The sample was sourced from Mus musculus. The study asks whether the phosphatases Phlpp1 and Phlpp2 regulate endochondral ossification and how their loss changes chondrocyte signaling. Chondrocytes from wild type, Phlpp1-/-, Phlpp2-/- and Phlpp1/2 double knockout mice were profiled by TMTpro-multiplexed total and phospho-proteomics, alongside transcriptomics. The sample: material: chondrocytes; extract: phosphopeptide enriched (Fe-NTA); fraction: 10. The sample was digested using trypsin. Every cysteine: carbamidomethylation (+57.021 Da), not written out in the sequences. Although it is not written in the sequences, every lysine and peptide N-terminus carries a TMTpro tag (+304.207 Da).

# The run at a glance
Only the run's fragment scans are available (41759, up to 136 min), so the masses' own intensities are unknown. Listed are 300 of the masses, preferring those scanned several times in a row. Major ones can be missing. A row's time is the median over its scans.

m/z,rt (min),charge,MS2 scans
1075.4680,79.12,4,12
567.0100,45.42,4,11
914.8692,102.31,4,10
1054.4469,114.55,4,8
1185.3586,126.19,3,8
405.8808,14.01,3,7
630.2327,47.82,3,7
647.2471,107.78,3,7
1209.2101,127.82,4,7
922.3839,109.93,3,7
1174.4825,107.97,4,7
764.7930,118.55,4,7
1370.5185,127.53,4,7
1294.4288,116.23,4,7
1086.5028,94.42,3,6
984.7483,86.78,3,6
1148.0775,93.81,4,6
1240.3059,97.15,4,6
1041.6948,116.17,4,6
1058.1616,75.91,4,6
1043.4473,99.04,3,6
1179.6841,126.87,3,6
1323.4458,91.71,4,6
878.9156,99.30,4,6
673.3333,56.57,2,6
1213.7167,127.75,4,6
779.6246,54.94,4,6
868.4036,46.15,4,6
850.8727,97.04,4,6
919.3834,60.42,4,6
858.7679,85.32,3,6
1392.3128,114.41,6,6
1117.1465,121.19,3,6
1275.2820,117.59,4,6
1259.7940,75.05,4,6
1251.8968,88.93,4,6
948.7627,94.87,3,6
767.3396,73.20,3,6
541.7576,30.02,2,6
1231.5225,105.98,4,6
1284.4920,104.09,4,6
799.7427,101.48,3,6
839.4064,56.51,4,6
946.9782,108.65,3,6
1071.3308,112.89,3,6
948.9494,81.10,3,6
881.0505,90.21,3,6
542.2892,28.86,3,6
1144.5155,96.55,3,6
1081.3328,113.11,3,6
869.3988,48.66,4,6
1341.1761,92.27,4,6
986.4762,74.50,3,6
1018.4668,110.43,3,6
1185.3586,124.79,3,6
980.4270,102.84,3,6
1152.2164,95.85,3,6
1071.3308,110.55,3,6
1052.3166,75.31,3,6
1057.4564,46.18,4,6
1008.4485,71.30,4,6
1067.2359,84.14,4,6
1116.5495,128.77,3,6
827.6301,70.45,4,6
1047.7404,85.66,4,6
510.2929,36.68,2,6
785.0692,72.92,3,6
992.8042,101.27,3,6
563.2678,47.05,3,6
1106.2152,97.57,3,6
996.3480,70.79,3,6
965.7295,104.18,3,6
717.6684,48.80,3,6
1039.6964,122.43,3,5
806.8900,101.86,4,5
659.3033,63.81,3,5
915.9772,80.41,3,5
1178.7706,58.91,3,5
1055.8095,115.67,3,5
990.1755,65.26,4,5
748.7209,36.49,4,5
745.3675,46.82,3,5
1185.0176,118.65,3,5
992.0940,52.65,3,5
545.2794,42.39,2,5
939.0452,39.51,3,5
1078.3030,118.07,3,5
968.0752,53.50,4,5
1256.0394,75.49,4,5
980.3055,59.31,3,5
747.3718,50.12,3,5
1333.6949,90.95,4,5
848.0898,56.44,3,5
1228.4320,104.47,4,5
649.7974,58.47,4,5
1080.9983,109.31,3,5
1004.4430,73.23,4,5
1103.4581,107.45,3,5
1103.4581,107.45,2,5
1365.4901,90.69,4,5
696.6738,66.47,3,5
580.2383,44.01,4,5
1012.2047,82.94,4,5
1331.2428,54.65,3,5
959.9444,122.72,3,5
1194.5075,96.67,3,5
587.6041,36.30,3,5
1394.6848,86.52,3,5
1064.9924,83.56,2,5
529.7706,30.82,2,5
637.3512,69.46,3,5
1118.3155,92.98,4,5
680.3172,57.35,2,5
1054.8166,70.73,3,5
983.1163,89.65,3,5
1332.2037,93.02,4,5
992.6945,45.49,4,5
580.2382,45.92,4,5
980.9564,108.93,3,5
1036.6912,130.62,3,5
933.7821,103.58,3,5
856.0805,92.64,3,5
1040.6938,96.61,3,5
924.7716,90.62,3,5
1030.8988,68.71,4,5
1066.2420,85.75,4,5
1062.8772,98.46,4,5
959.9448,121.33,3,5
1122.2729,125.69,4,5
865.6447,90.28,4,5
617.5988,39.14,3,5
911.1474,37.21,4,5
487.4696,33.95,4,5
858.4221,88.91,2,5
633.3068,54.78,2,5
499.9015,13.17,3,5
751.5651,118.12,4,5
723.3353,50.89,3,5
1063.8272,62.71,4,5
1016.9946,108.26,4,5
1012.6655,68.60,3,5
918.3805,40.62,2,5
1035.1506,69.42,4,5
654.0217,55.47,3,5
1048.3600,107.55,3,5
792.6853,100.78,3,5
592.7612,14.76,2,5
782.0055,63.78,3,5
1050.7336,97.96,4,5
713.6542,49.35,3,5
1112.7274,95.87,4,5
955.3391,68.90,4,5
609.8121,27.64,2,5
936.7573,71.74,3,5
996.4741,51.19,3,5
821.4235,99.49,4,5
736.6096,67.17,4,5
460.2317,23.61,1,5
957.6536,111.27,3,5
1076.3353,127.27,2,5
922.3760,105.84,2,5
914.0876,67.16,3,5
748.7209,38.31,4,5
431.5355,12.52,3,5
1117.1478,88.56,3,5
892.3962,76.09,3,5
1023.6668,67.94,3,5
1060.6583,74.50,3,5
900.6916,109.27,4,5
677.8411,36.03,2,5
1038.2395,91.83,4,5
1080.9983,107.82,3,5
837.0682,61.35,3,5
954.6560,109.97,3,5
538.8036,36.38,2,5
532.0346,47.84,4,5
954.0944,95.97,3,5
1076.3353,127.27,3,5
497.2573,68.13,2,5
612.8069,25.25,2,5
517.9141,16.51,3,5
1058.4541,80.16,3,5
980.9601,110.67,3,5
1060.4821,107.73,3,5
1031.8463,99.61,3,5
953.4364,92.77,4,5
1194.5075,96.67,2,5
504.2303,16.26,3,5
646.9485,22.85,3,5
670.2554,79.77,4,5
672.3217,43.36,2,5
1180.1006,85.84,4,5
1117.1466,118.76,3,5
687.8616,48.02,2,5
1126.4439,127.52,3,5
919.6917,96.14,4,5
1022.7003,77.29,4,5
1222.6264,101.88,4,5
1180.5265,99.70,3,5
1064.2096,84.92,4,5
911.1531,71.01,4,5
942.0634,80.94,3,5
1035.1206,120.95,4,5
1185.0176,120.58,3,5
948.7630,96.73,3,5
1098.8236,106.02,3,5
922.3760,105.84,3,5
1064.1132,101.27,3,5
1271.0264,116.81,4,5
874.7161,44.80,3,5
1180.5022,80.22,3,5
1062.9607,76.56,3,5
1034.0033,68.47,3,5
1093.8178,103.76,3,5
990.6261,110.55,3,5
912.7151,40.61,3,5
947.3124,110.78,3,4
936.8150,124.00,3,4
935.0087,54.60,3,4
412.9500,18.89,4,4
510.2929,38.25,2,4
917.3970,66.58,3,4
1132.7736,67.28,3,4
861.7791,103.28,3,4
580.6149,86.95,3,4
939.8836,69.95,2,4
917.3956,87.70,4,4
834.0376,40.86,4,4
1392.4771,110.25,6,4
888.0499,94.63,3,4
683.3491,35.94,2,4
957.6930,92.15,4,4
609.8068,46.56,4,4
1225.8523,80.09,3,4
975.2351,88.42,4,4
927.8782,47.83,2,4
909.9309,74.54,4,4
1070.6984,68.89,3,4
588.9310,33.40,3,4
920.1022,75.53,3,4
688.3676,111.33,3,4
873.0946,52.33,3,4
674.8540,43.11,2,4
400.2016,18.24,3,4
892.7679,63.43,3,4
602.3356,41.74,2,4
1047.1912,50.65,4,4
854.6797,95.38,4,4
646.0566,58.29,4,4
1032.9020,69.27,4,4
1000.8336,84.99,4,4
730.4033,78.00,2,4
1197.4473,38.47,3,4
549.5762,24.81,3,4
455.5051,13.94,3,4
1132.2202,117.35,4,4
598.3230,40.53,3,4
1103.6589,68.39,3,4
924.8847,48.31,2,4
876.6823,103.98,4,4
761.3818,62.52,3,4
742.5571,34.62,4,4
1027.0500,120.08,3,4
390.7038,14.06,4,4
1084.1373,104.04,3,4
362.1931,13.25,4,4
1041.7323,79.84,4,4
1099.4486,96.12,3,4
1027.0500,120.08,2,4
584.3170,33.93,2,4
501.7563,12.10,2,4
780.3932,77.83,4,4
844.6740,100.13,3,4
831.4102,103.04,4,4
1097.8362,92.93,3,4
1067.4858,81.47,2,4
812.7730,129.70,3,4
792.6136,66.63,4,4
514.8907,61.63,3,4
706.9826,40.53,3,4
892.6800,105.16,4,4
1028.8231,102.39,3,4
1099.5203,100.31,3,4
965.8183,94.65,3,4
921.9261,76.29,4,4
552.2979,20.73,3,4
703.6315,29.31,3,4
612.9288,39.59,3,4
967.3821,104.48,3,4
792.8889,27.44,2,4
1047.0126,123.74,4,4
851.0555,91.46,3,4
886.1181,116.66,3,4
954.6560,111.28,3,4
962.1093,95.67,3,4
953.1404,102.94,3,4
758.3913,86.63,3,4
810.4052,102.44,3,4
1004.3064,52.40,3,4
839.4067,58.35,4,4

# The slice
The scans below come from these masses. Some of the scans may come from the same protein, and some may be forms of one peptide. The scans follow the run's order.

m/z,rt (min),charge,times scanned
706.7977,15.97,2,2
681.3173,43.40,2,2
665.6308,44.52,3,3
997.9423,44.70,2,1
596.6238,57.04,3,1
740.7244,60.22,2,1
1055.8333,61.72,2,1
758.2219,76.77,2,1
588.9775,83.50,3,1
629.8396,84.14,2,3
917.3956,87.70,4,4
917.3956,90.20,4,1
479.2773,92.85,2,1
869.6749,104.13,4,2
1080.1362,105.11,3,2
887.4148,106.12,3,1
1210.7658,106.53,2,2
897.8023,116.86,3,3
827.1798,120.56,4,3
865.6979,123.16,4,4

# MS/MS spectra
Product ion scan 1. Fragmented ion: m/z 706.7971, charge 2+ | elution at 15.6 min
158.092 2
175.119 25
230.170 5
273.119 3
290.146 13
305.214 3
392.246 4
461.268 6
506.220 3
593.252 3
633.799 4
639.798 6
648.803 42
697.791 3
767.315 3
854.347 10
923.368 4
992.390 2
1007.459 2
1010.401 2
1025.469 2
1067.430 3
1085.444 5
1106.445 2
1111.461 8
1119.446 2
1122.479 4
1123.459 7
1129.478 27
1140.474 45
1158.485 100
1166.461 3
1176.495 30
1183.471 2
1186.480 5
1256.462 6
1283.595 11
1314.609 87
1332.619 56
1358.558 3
Matches:
1. SS[+79.9663]SSSSSEDR (95%)
Protein: Serine/threonine-protein kinase B-raf (Braf, P28028)
Identified fragments: 175.12 (y1 +R), 290.15 (y2 +D), 506.22 (y4 +SE), 593.25 (y5 +S), 767.32 (y7 +SS), 854.35 (y8 +S), 392.25 (b1 +S), 158.09 (y1-NH3), 273.12 (y2-NH3), 923.37 (y9-H3PO4), 461.27 (b2-H3PO4), 1025.47 (b8-H3PO4), 697.79 (prec-H2O++), 305.21 (cleaved tag)

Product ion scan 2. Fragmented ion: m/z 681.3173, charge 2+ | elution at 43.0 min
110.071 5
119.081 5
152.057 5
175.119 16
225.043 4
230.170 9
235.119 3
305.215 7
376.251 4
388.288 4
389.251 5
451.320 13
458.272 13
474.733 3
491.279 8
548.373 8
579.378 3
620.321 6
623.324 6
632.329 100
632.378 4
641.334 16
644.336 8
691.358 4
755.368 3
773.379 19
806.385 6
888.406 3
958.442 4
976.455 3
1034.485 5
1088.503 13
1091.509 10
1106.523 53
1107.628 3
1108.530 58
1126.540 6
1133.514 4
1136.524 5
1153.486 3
Matches:
1. ADEADS[+79.9663]TLR (98%)
Protein: Collagen alpha-1(II) chain (Col2a1, P28481)
Identified fragments: 175.12 (y1 +R), 389.25 (y3 +TL), 376.25 (b1 +A), 491.28 (b2 +D), 620.32 (b3 +E), 691.36 (b4 +A), 806.39 (b5 +D), 458.27 (y4-H3PO4), 644.34 (y6-H3PO4), 773.38 (y7-H3PO4), 888.41 (y8-H3PO4), 976.46 (b7-H3PO4), 632.33 (prec-H3PO4++), 305.22 (cleaved tag)

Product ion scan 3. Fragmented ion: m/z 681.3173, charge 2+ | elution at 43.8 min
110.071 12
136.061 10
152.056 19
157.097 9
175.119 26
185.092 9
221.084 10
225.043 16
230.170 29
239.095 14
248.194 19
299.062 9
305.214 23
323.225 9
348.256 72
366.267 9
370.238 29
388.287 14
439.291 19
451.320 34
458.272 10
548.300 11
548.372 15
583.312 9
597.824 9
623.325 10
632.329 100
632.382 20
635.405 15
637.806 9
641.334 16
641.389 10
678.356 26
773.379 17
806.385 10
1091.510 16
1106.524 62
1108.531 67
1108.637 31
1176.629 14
Matches:
1. ADEADS[+79.9663]TLR (70%)
2. ADEADST[+79.9663]LR (20%)
Protein: Collagen alpha-1(II) chain (Col2a1, P28481)
Identified fragments, taking the likeliest candidate: 175.12 (y1 +R), 806.39 (b5), 458.27 (y4-H3PO4), 773.38 (y7-H3PO4), 348.26 (a1), 632.33 (prec-H3PO4++), 305.21 (cleaved tag)

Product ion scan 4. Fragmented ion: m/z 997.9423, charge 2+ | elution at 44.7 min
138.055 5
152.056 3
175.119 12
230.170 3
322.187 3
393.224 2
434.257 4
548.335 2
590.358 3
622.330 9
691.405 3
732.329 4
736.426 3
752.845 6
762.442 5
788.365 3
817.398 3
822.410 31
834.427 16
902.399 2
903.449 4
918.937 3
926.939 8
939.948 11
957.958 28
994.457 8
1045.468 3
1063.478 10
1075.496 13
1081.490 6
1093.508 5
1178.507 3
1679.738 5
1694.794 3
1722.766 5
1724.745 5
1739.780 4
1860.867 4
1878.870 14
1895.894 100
Matches:
1. EREDS[+79.9663]GDAETQAFR (99%)
Protein: Bromodomain-containing protein 7 (Brd7, O88665)
Identified fragments: 175.12 (y1 +R), 322.19 (y2 +F), 393.22 (y3 +A), 622.33 (y5 +TQ), 822.41 (y7 +AE), 994.46 (y9 +GD), 434.26 (b1 +E), 590.36 (b2 +R), 834.43 (b4 +ED), 1063.48 (y10-H3PO4), 1178.51 (y11-H3PO4), 732.33 (y13-H3PO4++), 817.40 (b4-NH3), 903.45 (b5-H3PO4), 1075.50 (b7-H3PO4), 752.85 (b11-H3PO4++), 788.37 (b12-H3PO4++), 691.41 (a3)

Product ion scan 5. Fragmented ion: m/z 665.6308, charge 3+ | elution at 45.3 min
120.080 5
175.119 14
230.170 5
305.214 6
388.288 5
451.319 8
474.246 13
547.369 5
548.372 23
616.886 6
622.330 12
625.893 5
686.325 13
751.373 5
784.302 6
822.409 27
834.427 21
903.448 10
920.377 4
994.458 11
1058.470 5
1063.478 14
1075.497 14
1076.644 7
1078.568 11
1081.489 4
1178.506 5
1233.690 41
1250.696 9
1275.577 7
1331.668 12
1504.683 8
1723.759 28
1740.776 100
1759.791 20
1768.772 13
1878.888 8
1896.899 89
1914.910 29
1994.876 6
The same neutral mass as scan 4, at another charge. The peaks in common include scan 4's b4, y1, y5, y7 and y9.
Matches:
1. EREDS[+79.9663]GDAETQAFR (99%)
Protein: Bromodomain-containing protein 7 (Brd7, O88665)
Identified fragments: 175.12 (y1 +R), 622.33 (y5), 751.37 (y6 +E), 822.41 (y7 +A), 994.46 (y9 +GD), 834.43 (b4), 1063.48 (y10-H3PO4), 1178.51 (y11-H3PO4), 903.45 (b5-H3PO4), 1075.50 (b7-H3PO4), 1275.58 (b9-H3PO4), 1504.68 (b11-H3PO4), 1994.88 (prec), 120.08 (F immonium), 305.21 (cleaved tag)

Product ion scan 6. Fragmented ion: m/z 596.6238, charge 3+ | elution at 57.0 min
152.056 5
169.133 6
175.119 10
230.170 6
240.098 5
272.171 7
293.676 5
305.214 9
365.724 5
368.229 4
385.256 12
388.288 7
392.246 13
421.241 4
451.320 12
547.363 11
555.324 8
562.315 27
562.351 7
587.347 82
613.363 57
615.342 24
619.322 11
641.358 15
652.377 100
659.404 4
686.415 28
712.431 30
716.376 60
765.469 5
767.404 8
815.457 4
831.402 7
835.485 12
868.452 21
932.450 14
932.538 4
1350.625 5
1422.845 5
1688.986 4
Matches:
1. STS[+79.9663]PVTDPSM[+15.9949]PIR (85%)
2. ST[+79.9663]SPVTDPSM[+15.9949]PIR (15%)
Protein: ETS-related transcription factor Elf-4 (Elf4, Q9Z2U4)
Identified fragments, taking the likeliest candidate: 175.12 (y1 +R), 385.26 (y3 +PI), 619.32 (y5 +SM[+15.9949]), 716.38 (y6 +P), 831.40 (y7 +D), 932.45 (y8 +T), 392.25 (b1 +S), 368.23 (y3-NH3), 555.32 (y5-CH4SO), 652.38 (y6-CH4SO), 767.40 (y7-CH4SO), 868.45 (y8-CH4SO), 562.32 (b3-H3PO4), 305.21 (cleaved tag)

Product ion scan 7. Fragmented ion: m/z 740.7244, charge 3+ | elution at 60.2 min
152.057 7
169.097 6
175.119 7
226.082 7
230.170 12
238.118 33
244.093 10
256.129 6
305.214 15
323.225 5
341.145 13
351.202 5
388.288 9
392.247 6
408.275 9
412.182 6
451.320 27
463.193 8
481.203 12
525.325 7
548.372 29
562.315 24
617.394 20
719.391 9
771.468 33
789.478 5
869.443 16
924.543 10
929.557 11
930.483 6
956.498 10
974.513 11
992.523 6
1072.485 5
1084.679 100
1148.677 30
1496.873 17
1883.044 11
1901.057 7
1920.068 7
Matches:
1. STS[+79.9663]PVTDPSM[+15.9949]PIRK (75%)
2. ST[+79.9663]SPVTDPSM[+15.9949]PIRK (10%)
Protein: ETS-related transcription factor Elf-4 (Elf4, Q9Z2U4)
Identified fragments, taking the likeliest candidate: 451.32 (y1 +K), 1148.68 (y7), 392.25 (b1 +S), 1072.49 (b7), 1084.68 (y7-CH4SO), 1496.87 (y11-CH4SO), 562.32 (b3-H3PO4), 974.51 (b7-H3PO4), 719.39 (prec-CH4SO+++), 305.21 (cleaved tag)

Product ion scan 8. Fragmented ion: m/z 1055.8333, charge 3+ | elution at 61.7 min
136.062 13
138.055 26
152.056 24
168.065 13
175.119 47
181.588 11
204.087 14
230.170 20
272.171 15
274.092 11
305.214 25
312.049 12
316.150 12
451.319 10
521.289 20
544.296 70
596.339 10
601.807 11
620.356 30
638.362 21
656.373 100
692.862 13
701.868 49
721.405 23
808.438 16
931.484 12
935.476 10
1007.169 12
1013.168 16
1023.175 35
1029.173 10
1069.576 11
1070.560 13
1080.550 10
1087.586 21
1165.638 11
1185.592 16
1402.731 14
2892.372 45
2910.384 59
Matches:
1. SEVTSQSGLS[+79.9663]NSSDSLDSSTRPPSVTR (40%)
2. SEVTSQSGLSNS[+79.9663]SDSLDSSTRPPSVTR (25%)
3. SEVTSQSGLSNSS[+79.9663]DSLDSSTRPPSVTR (20%)
Protein: Disks large-associated protein 4 (Dlgap4, B1AZP2)
Identified fragments, taking the likeliest candidate: 175.12 (y1 +R), 656.37 (y6), 1087.59 (y10), 544.30 (y10++), 601.81 (y11++ +D), 1402.73 (y13 +SL), 701.87 (y13++), 521.29 (b2 +SE), 620.36 (b3 +V), 721.41 (b4 +T), 808.44 (b5 +S), 1080.55 (b8 +QSG), 638.36 (y6-H2O), 1069.58 (y10-H2O), 1070.56 (y10-NH3), 1185.59 (y11-NH3), 692.86 (y13-H2O++), 1023.18 (prec-H3PO4+++), 316.15 (internal-DSL), 305.21 (cleaved tag)

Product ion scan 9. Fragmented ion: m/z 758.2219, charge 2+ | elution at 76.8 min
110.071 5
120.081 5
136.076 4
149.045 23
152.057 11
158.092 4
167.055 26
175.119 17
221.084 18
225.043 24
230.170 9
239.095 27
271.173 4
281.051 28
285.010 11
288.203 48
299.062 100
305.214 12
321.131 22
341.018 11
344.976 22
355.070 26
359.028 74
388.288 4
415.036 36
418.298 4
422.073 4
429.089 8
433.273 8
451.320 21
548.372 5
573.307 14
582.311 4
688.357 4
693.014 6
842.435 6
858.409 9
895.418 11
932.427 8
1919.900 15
Matches: none found

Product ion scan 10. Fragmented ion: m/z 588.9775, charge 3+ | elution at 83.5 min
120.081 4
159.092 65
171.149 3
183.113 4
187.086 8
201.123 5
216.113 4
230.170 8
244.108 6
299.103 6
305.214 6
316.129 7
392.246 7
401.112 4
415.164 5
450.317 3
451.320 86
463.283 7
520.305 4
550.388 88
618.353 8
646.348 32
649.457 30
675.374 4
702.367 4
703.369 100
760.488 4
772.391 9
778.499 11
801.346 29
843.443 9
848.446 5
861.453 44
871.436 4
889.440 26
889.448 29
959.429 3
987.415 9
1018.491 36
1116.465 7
Matches:
1. SAGS[+79.9663]GGWEVVK (99%)
Protein: Transmembrane protein 214 (Tmem214, Q8BM55)
Identified fragments: 451.32 (y1 +K), 550.39 (y2 +V), 649.46 (y3 +V), 778.50 (y4 +E), 392.25 (b1 +S), 463.28 (b2 +A), 520.31 (b3 +G), 801.35 (b6 +S[+79.9663]GG), 1116.47 (b8 +WE), 760.49 (y4-H2O), 646.35 (b5-H3PO4), 703.37 (b6-H3PO4), 889.45 (b7-H3PO4), 1018.49 (b8-H3PO4), 216.11 (internal-GW-CO), 244.11 (internal-GW), 316.13 (internal-WE), 159.09 (W immonium), 305.21 (cleaved tag)

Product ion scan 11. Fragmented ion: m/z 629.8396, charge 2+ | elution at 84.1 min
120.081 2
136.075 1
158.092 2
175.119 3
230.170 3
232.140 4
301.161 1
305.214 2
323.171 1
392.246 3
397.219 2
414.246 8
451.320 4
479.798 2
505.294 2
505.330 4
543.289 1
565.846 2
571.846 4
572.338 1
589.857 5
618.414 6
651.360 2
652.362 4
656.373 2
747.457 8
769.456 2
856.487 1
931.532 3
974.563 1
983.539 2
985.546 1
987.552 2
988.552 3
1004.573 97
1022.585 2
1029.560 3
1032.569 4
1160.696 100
Matches:
1. SLLEIS[+79.9663]GR (90%)
Protein: MTOR-associated protein MEAK7 (Meak7, Q8K0P3)
Identified fragments: 175.12 (y1 +R), 232.14 (y2 +G), 392.25 (b1 +S), 505.33 (b2 +L), 618.41 (b3 +L), 747.46 (b4 +E), 158.09 (y1-NH3), 301.16 (y3-H3PO4), 414.25 (y4-H3PO4), 543.29 (y5-H3PO4), 656.37 (y6-H3PO4), 769.46 (y7-H3PO4), 305.21 (cleaved tag)

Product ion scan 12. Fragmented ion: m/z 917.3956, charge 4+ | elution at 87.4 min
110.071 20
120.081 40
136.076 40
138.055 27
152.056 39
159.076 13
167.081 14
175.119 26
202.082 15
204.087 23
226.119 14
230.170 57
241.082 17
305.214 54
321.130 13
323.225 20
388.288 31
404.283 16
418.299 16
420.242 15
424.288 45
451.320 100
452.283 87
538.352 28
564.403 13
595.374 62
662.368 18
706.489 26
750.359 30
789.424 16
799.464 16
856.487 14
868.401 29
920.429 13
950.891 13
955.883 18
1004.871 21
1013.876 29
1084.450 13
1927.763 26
Matches:
1. DSQDT[+79.9663]SAEQS[+79.9663]DHDDEVASLASASGGFGSK (30%)
2. DSQDTS[+79.9663]AEQS[+79.9663]DHDDEVASLASASGGFGSK (20%)
3. DSQDT[+79.9663]SAEQSDHDDEVASLASAS[+79.9663]GGFGSK (5%)
Protein: Enhancer of mRNA-decapping protein 4 (Edc4, Q3UJB9), if the peptide is right
Identified fragments, taking the likeliest candidate: 451.32 (y1 +K), 538.35 (y2 +S), 595.37 (y3 +G), 799.46 (y5 +GF), 856.49 (y6 +G), 420.24 (b1 +D), 750.36 (b4 +SQD), 920.43 (b6-H3PO4), 1013.88 (b15-H3PO4++), 202.08 (internal-SGG), 110.07 (H immonium), 120.08 (F immonium), 305.21 (cleaved tag)

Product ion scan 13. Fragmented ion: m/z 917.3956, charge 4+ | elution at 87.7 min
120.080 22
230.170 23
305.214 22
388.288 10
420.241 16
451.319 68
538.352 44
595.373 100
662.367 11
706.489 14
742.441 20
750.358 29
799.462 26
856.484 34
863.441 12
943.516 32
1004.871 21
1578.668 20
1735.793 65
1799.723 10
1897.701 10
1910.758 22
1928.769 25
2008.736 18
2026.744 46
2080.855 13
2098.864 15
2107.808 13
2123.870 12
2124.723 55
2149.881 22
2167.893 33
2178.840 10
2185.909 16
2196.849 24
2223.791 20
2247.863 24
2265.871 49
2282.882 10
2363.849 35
Matches:
1. DSQDT[+79.9663]S[+79.9663]AEQSDHDDEVASLASASGGFGSK (30%)
2. DSQDTS[+79.9663]AEQS[+79.9663]DHDDEVASLASASGGFGSK (30%)
3. DSQDT[+79.9663]SAEQS[+79.9663]DHDDEVASLASASGGFGSK (25%)
Protein: Enhancer of mRNA-decapping protein 4 (Edc4, Q3UJB9)
Identified fragments, taking the likeliest candidate: 451.32 (y1 +K), 538.35 (y2 +S), 595.37 (y3 +G), 742.44 (y4 +F), 799.46 (y5 +G), 856.48 (y6 +G), 943.52 (y7 +S), 420.24 (b1 +D), 750.36 (b4 +SQD), 2124.72 (b15), 2223.79 (b16 +V), 1897.70 (b14-H3PO4), 2026.74 (b15-H3PO4), 2196.85 (b17-H3PO4), 2363.85 (b18-H2O), 120.08 (F immonium), 305.21 (cleaved tag)

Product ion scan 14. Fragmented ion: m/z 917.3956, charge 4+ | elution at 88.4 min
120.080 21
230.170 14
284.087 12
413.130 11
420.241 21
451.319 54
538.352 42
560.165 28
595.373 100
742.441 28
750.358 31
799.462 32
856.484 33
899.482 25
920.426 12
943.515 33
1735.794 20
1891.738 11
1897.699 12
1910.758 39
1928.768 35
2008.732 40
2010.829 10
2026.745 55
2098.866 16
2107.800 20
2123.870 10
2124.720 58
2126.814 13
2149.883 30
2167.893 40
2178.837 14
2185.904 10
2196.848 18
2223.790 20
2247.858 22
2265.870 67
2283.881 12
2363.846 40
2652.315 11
Matches:
1. DSQDT[+79.9663]SAEQS[+79.9663]DHDDEVASLASASGGFGSK (55%)
2. DSQDTS[+79.9663]AEQS[+79.9663]DHDDEVASLASASGGFGSK (40%)
Protein: Enhancer of mRNA-decapping protein 4 (Edc4, Q3UJB9)
Identified fragments, taking the likeliest candidate: 451.32 (y1 +K), 538.35 (y2 +S), 595.37 (y3 +G), 742.44 (y4 +F), 799.46 (y5 +G), 856.48 (y6 +G), 943.52 (y7 +S), 420.24 (b1 +D), 750.36 (b4 +SQD), 2124.72 (b15), 2223.79 (b16 +V), 920.43 (b6-H3PO4), 1897.70 (b14-H3PO4), 2026.75 (b15-H3PO4), 2196.85 (b17-H3PO4), 2283.88 (b18-H3PO4), 2363.85 (b18-H2O), 120.08 (F immonium)

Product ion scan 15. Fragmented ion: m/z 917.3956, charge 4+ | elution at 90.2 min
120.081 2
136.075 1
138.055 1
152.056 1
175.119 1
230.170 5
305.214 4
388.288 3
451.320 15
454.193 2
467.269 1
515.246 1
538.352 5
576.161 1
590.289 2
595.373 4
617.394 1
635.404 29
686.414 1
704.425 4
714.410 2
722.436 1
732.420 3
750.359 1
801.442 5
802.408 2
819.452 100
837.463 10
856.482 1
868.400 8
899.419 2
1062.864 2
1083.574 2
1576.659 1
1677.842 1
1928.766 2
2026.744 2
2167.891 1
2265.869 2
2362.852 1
Matches:
1. DSQDTS[+79.9663]AEQS[+79.9663]DHDDEVASLASASGGFGSK (15%)
2. DSQDT[+79.9663]SAEQS[+79.9663]DHDDEVASLASASGGFGSK (15%)
3. DSQDT[+79.9663]S[+79.9663]AEQSDHDDEVASLASASGGFGSK (10%)
Protein: Enhancer of mRNA-decapping protein 4 (Edc4, Q3UJB9), if the peptide is right
Identified fragments, taking the likeliest candidate: 451.32 (y1 +K), 538.35 (y2 +S), 595.37 (y3 +G), 856.48 (y6 +GGF), 750.36 (b4), 1062.86 (b15++), 1083.57 (y9-H2O), 2026.74 (b15-H3PO4), 120.08 (F immonium), 305.21 (cleaved tag)

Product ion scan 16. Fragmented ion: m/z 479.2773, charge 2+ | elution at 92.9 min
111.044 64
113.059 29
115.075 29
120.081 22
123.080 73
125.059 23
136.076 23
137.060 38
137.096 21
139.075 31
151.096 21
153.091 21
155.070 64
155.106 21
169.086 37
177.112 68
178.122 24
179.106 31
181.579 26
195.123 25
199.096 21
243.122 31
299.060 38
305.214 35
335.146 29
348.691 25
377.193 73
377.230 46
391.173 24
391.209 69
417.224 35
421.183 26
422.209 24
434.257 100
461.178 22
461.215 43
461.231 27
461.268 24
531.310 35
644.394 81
Matches: no peptide assigned

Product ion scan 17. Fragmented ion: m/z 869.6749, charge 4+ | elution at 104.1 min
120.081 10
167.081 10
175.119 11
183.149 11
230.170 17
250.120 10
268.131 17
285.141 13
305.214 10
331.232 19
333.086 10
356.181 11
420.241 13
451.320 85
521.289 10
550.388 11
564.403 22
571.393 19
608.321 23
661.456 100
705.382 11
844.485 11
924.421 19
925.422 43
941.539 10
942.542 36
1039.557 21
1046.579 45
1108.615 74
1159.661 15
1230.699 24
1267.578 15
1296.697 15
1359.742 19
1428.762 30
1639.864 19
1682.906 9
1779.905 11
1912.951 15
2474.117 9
Matches:
1. REDLLDLAES[+79.9663]PNASDTECGDEIPLK (85%)
Protein: GRAM domain-containing protein 4 (Gramd4, Q8CB44)
Identified fragments: 451.32 (y1 +K), 564.40 (y2 +L), 661.46 (y3 +P), 331.23 (y3++), 705.38 (b3 +RED), 1046.58 (b6 +LLD), 1159.66 (b7 +L), 1230.70 (b8 +A), 1359.74 (b9 +E), 1428.76 (b10-H3PO4), 1639.86 (b12-H3PO4), 1912.95 (b15-H3PO4), 333.09 (internal-CGD), 305.21 (cleaved tag)

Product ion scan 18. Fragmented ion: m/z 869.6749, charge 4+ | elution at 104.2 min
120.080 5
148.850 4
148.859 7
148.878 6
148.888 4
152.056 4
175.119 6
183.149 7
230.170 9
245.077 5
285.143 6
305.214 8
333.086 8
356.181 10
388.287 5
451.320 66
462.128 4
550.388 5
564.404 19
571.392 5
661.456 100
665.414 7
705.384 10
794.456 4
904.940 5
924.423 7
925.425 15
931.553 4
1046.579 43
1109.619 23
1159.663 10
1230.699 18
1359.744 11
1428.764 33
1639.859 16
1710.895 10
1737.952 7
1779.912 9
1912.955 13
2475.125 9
Same precursor as scan 17 and at about the same time. The peaks in common include scan 17's b3, b6, b7, b8, b9, y1, y2 and y3.
Matches:
1. REDLLDLAES[+79.9663]PNASDTECGDEIPLK (99%)
Protein: GRAM domain-containing protein 4 (Gramd4, Q8CB44)
Identified fragments: 451.32 (y1 +K), 564.40 (y2 +L), 661.46 (y3 +P), 705.38 (b3 +RED), 931.55 (b5 +LL), 1046.58 (b6 +D), 1159.66 (b7 +L), 1230.70 (b8 +A), 1359.74 (b9 +E), 904.94 (b13++), 1428.76 (b10-H3PO4), 1639.86 (b12-H3PO4), 1710.90 (b13-H3PO4), 1912.96 (b15-H3PO4), 2475.13 (b20-H3PO4), 245.08 (internal-ED), 333.09 (internal-CGD), 462.13 (internal-ECGD), 305.21 (cleaved tag)

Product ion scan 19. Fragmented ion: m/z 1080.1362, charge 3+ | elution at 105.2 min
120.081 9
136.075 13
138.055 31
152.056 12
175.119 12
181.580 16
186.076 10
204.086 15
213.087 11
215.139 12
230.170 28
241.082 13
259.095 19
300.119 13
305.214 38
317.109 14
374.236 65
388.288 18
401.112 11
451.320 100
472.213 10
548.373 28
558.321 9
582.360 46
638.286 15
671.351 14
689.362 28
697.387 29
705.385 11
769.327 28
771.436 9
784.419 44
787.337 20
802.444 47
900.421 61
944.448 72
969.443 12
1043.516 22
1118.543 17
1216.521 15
Matches:
1. S[+79.9663]PSMISNDSETLEECMVCSDMK (99%)
Protein: E3 ubiquitin-protein ligase MIB1 (Mib1, Q80SY4)
Identified fragments: 451.32 (y1 +K), 582.36 (y2 +M), 697.39 (y3 +D), 784.42 (y4 +S), 944.45 (y5 +C), 1043.52 (y6 +V), 472.21 (b1 +S[+79.9663]), 787.34 (b4 +PSM), 900.42 (b5 +I), 1216.52 (b8 +SND), 558.32 (b3-H3PO4), 638.29 (b3-H2O), 689.36 (b4-H3PO4), 769.33 (b4-H2O), 802.44 (b5-H3PO4), 969.44 (b6-H2O), 1118.54 (b8-H3PO4), 215.14 (internal-TL), 241.08 (internal-EE-H2O), 259.10 (internal-EE), 317.11 (internal-SND), 305.21 (cleaved tag)

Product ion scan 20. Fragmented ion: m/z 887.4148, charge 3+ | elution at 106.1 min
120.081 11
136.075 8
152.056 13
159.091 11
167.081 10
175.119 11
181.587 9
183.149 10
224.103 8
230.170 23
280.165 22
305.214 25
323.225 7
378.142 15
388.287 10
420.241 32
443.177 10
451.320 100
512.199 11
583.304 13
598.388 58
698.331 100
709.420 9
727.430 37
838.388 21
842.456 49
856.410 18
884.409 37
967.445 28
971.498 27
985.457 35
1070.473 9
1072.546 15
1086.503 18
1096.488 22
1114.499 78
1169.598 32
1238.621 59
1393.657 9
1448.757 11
Matches:
1. DYDWTEPLS[+79.9663]PTEDEFK (99%)
Protein: Dipeptidyl peptidase 9 (Dpp9, Q8BVG4)
Identified fragments: 451.32 (y1 +K), 598.39 (y2 +F), 727.43 (y3 +E), 842.46 (y4 +D), 971.50 (y5 +E), 1072.55 (y6 +T), 1169.60 (y7 +P), 838.39 (y11++), 420.24 (b1 +D), 583.30 (b2 +Y), 698.33 (b3 +D), 884.41 (b4 +W), 985.46 (b5 +T), 1114.50 (b6 +E), 709.42 (y3-H2O), 1238.62 (y8-H3PO4), 1448.76 (y10-H3PO4), 967.45 (b5-H2O), 1096.49 (b6-H2O), 1393.66 (b9-H3PO4), 856.41 (a4), 1086.50 (a6), 378.14 (internal-PLS[+79.9663]), 443.18 (internal-PTED), 120.08 (F immonium), 136.08 (Y immonium), 159.09 (W immonium), 305.21 (cleaved tag)

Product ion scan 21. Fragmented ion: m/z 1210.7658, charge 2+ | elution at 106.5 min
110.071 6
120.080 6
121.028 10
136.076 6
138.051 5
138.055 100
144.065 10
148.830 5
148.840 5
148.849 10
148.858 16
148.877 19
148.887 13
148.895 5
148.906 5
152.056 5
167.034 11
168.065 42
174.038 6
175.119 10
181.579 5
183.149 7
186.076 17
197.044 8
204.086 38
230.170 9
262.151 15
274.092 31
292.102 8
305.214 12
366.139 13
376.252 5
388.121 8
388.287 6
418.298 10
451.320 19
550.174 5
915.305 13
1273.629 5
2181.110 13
Matches: no peptide assigned

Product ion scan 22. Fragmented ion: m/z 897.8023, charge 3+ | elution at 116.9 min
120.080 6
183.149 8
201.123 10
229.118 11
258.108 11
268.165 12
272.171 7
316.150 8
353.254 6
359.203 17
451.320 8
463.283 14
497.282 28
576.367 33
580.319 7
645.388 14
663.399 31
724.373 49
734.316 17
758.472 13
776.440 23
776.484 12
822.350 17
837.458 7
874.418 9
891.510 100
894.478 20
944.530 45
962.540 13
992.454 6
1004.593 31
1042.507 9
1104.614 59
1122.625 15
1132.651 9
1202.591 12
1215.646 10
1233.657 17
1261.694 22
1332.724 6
Matches:
1. SALSLDLQEVEPLGLPQAS[+79.9663]PSR (98%)
Protein: Enhancer of mRNA-decapping protein 4 (Edc4, Q3UJB9)
Identified fragments: 359.20 (y3 +PSR), 822.35 (y7), 992.45 (y9 +GL), 1202.59 (y11 +PL), 463.28 (b2 +SA), 576.37 (b3 +L), 663.40 (b4 +S), 776.48 (b5 +L), 891.51 (b6 +D), 1004.59 (b7 +L), 1132.65 (b8 +Q), 1261.69 (b9 +E), 724.37 (y7-H3PO4), 837.46 (y8-H3PO4), 894.48 (y9-H3PO4), 1104.61 (y11-H3PO4), 1233.66 (y12-H3PO4), 1332.72 (y13-H3PO4), 645.39 (b4-H2O), 758.47 (b5-H2O), 201.12 (internal-LS), 229.12 (internal-LD), 258.11 (internal-QE), 268.17 (internal-PLG), 316.15 (internal-SLD)

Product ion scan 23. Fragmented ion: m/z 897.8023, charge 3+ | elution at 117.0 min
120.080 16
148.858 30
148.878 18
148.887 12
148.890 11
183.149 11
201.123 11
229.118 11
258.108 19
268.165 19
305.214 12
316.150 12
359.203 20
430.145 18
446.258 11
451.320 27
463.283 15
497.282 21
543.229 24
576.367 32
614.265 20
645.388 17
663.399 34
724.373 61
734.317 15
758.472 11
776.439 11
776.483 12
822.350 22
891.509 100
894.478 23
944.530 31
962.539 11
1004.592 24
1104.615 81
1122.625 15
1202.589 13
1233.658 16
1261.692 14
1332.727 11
The same precursor as scan 22 and at about the same time. Recurring here: scan 22's b4, b5, b6, b7, b9, y3, y7 and y11.
Matches:
1. SALSLDLQEVEPLGLPQAS[+79.9663]PSR (98%)
Protein: Enhancer of mRNA-decapping protein 4 (Edc4, Q3UJB9)
Identified fragments: 359.20 (y3 +PSR), 822.35 (y7), 1202.59 (y11), 463.28 (b2 +SA), 576.37 (b3 +L), 663.40 (b4 +S), 776.48 (b5 +L), 891.51 (b6 +D), 1004.59 (b7 +L), 1261.69 (b9 +QE), 724.37 (y7-H3PO4), 894.48 (y9-H3PO4), 1104.62 (y11-H3PO4), 1233.66 (y12-H3PO4), 1332.73 (y13-H3PO4), 645.39 (b4-H2O), 758.47 (b5-H2O), 201.12 (internal-LS), 229.12 (internal-LD), 258.11 (internal-QE), 268.17 (internal-PLG), 316.15 (internal-SLD), 305.21 (cleaved tag)

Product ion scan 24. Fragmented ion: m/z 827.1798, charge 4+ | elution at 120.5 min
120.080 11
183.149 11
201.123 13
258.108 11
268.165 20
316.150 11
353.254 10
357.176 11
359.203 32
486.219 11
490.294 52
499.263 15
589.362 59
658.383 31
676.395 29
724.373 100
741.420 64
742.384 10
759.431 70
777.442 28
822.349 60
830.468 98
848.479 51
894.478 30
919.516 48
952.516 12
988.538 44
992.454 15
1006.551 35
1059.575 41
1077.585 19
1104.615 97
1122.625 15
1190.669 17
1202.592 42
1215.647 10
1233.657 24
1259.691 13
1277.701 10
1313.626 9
Against scan 22, this peptide measures about 614.31 Da heavier. Recurring here: scan 22's y3, y7, y9 and y11. Moved by the same mass: scan 22's b2 to 1077.59 (b9 here), b3 to 1190.67 (b10 here), b4 to 1277.70 (b11 here).
Matches:
1. GQVSTAASALSLDLQEVEPLGLPQAS[+79.9663]PSR (98%)
Protein: Enhancer of mRNA-decapping protein 4 (Edc4, Q3UJB9)
Identified fragments: 359.20 (y3 +PSR), 822.35 (y7), 992.45 (y9 +GL), 1202.59 (y11 +PL), 490.29 (b2 +GQ), 589.36 (b3 +V), 676.40 (b4 +S), 777.44 (b5 +T), 848.48 (b6 +A), 919.52 (b7 +A), 1006.55 (b8 +S), 1077.59 (b9 +A), 1190.67 (b10 +L), 1277.70 (b11 +S), 499.26 (y5-H3PO4), 724.37 (y7-H3PO4), 894.48 (y9-H3PO4), 1104.62 (y11-H3PO4), 1233.66 (y12-H3PO4), 1313.63 (y12-H2O), 658.38 (b4-H2O), 759.43 (b5-H2O), 830.47 (b6-H2O), 988.54 (b8-H2O), 1059.58 (b9-H2O), 1259.69 (b11-H2O), 201.12 (internal-LS), 258.11 (internal-QE), 268.17 (internal-PLG), 316.15 (internal-SLD), 357.18 (internal-DLQ), 486.22 (internal-DLQE)

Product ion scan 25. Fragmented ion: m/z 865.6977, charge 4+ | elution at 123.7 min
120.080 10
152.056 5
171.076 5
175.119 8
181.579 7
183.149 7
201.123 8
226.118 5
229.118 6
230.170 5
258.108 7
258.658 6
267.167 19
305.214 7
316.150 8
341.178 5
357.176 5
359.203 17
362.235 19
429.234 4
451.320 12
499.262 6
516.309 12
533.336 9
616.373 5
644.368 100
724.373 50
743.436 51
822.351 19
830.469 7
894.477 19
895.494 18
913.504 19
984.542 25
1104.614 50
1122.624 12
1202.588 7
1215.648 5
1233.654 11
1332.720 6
Relative to scan 24, the neutral mass is about 154.07 Da heavier. Shared peaks include scan 24's y3, y7 and y11. Moved by the same mass: scan 24's b2 to 644.37 (b4 here), b3 to 743.44 (b5 here), b4 to 830.47 (b6 here).
Matches:
1. GPGQVSTAASALSLDLQEVEPLGLPQAS[+79.9663]PSR (90%)
Protein: Enhancer of mRNA-decapping protein 4 (Edc4, Q3UJB9)
Identified fragments: 175.12 (y1 +R), 359.20 (y3 +PS), 822.35 (y7), 1202.59 (y11), 362.24 (b1 +G), 516.31 (b3 +PG), 644.37 (b4 +Q), 743.44 (b5 +V), 830.47 (b6 +S), 499.26 (y5-H3PO4), 724.37 (y7-H3PO4), 894.48 (y9-H3PO4), 1104.61 (y11-H3PO4), 1233.65 (y12-H3PO4), 1332.72 (y13-H3PO4), 913.50 (b7-H2O), 984.54 (b8-H2O), 616.37 (a4), 201.12 (internal-LS), 226.12 (internal-PQ), 229.12 (internal-LD), 258.11 (internal-QE), 316.15 (internal-SLD), 357.18 (internal-DLQ), 429.23 (internal-LSLD), 305.21 (cleaved tag)

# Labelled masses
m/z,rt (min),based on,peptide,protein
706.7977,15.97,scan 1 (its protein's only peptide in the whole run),SS[+79.9663]SSSSSEDR,Braf (rests on one peptide)
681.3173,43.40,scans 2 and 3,ADEADS[+79.9663]TLR,Col2a1
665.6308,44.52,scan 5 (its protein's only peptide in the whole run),EREDS[+79.9663]GDAETQAFR,Brd7 (rests on one peptide)
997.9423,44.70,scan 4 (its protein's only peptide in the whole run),EREDS[+79.9663]GDAETQAFR,Brd7 (rests on one peptide)
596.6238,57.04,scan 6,STS[+79.9663]PVTDPSM[+15.9949]PIR (site uncertain),Elf4
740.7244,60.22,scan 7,STS[+79.9663]PVTDPSM[+15.9949]PIRK (site uncertain),Elf4
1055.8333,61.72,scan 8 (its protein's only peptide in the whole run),SEVTSQSGLS[+79.9663]NSSDSLDSSTRPPSVTR (site uncertain),Dlgap4 (rests on one peptide)
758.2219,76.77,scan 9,no label,-
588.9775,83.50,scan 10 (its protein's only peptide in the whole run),SAGS[+79.9663]GGWEVVK,Tmem214 (rests on one peptide)
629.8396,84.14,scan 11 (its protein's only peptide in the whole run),SLLEIS[+79.9663]GR,Meak7 (rests on one peptide)
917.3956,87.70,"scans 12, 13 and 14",DSQDT[+79.9663]SAEQS[+79.9663]DHDDEVASLASASGGFGSK (site uncertain),Edc4
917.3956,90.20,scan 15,DSQDTS[+79.9663]AEQS[+79.9663]DHDDEVASLASASGGFGSK (only a guess),"Edc4, if the peptide is right"
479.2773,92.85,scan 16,no label,-
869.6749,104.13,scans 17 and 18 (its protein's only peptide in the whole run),REDLLDLAES[+79.9663]PNASDTECGDEIPLK,Gramd4 (rests on one peptide)
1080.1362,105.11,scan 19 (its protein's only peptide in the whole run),S[+79.9663]PSMISNDSETLEECMVCSDMK,Mib1 (rests on one peptide)
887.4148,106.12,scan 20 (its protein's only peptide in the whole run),DYDWTEPLS[+79.9663]PTEDEFK,Dpp9 (rests on one peptide)
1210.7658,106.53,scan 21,no label,-
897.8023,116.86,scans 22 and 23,SALSLDLQEVEPLGLPQAS[+79.9663]PSR,Edc4
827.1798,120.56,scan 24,GQVSTAASALSLDLQEVEPLGLPQAS[+79.9663]PSR,Edc4
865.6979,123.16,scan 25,GPGQVSTAASALSLDLQEVEPLGLPQAS[+79.9663]PSR,Edc4

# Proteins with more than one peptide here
- Scans 6 and 7: 2 peptides of ETS-related transcription factor Elf-4 (Elf4, Q9Z2U4). These scans cover residues 185-198 of its 655 residues.
- Scans 13, 14, 22, 23, 24 and 25: 4 peptides of Enhancer of mRNA-decapping protein 4 (Edc4, Q3UJB9). These scans cover residues 700-730 and 875-903 of its 1406 residues. Scans 12 and 15 may belong here too.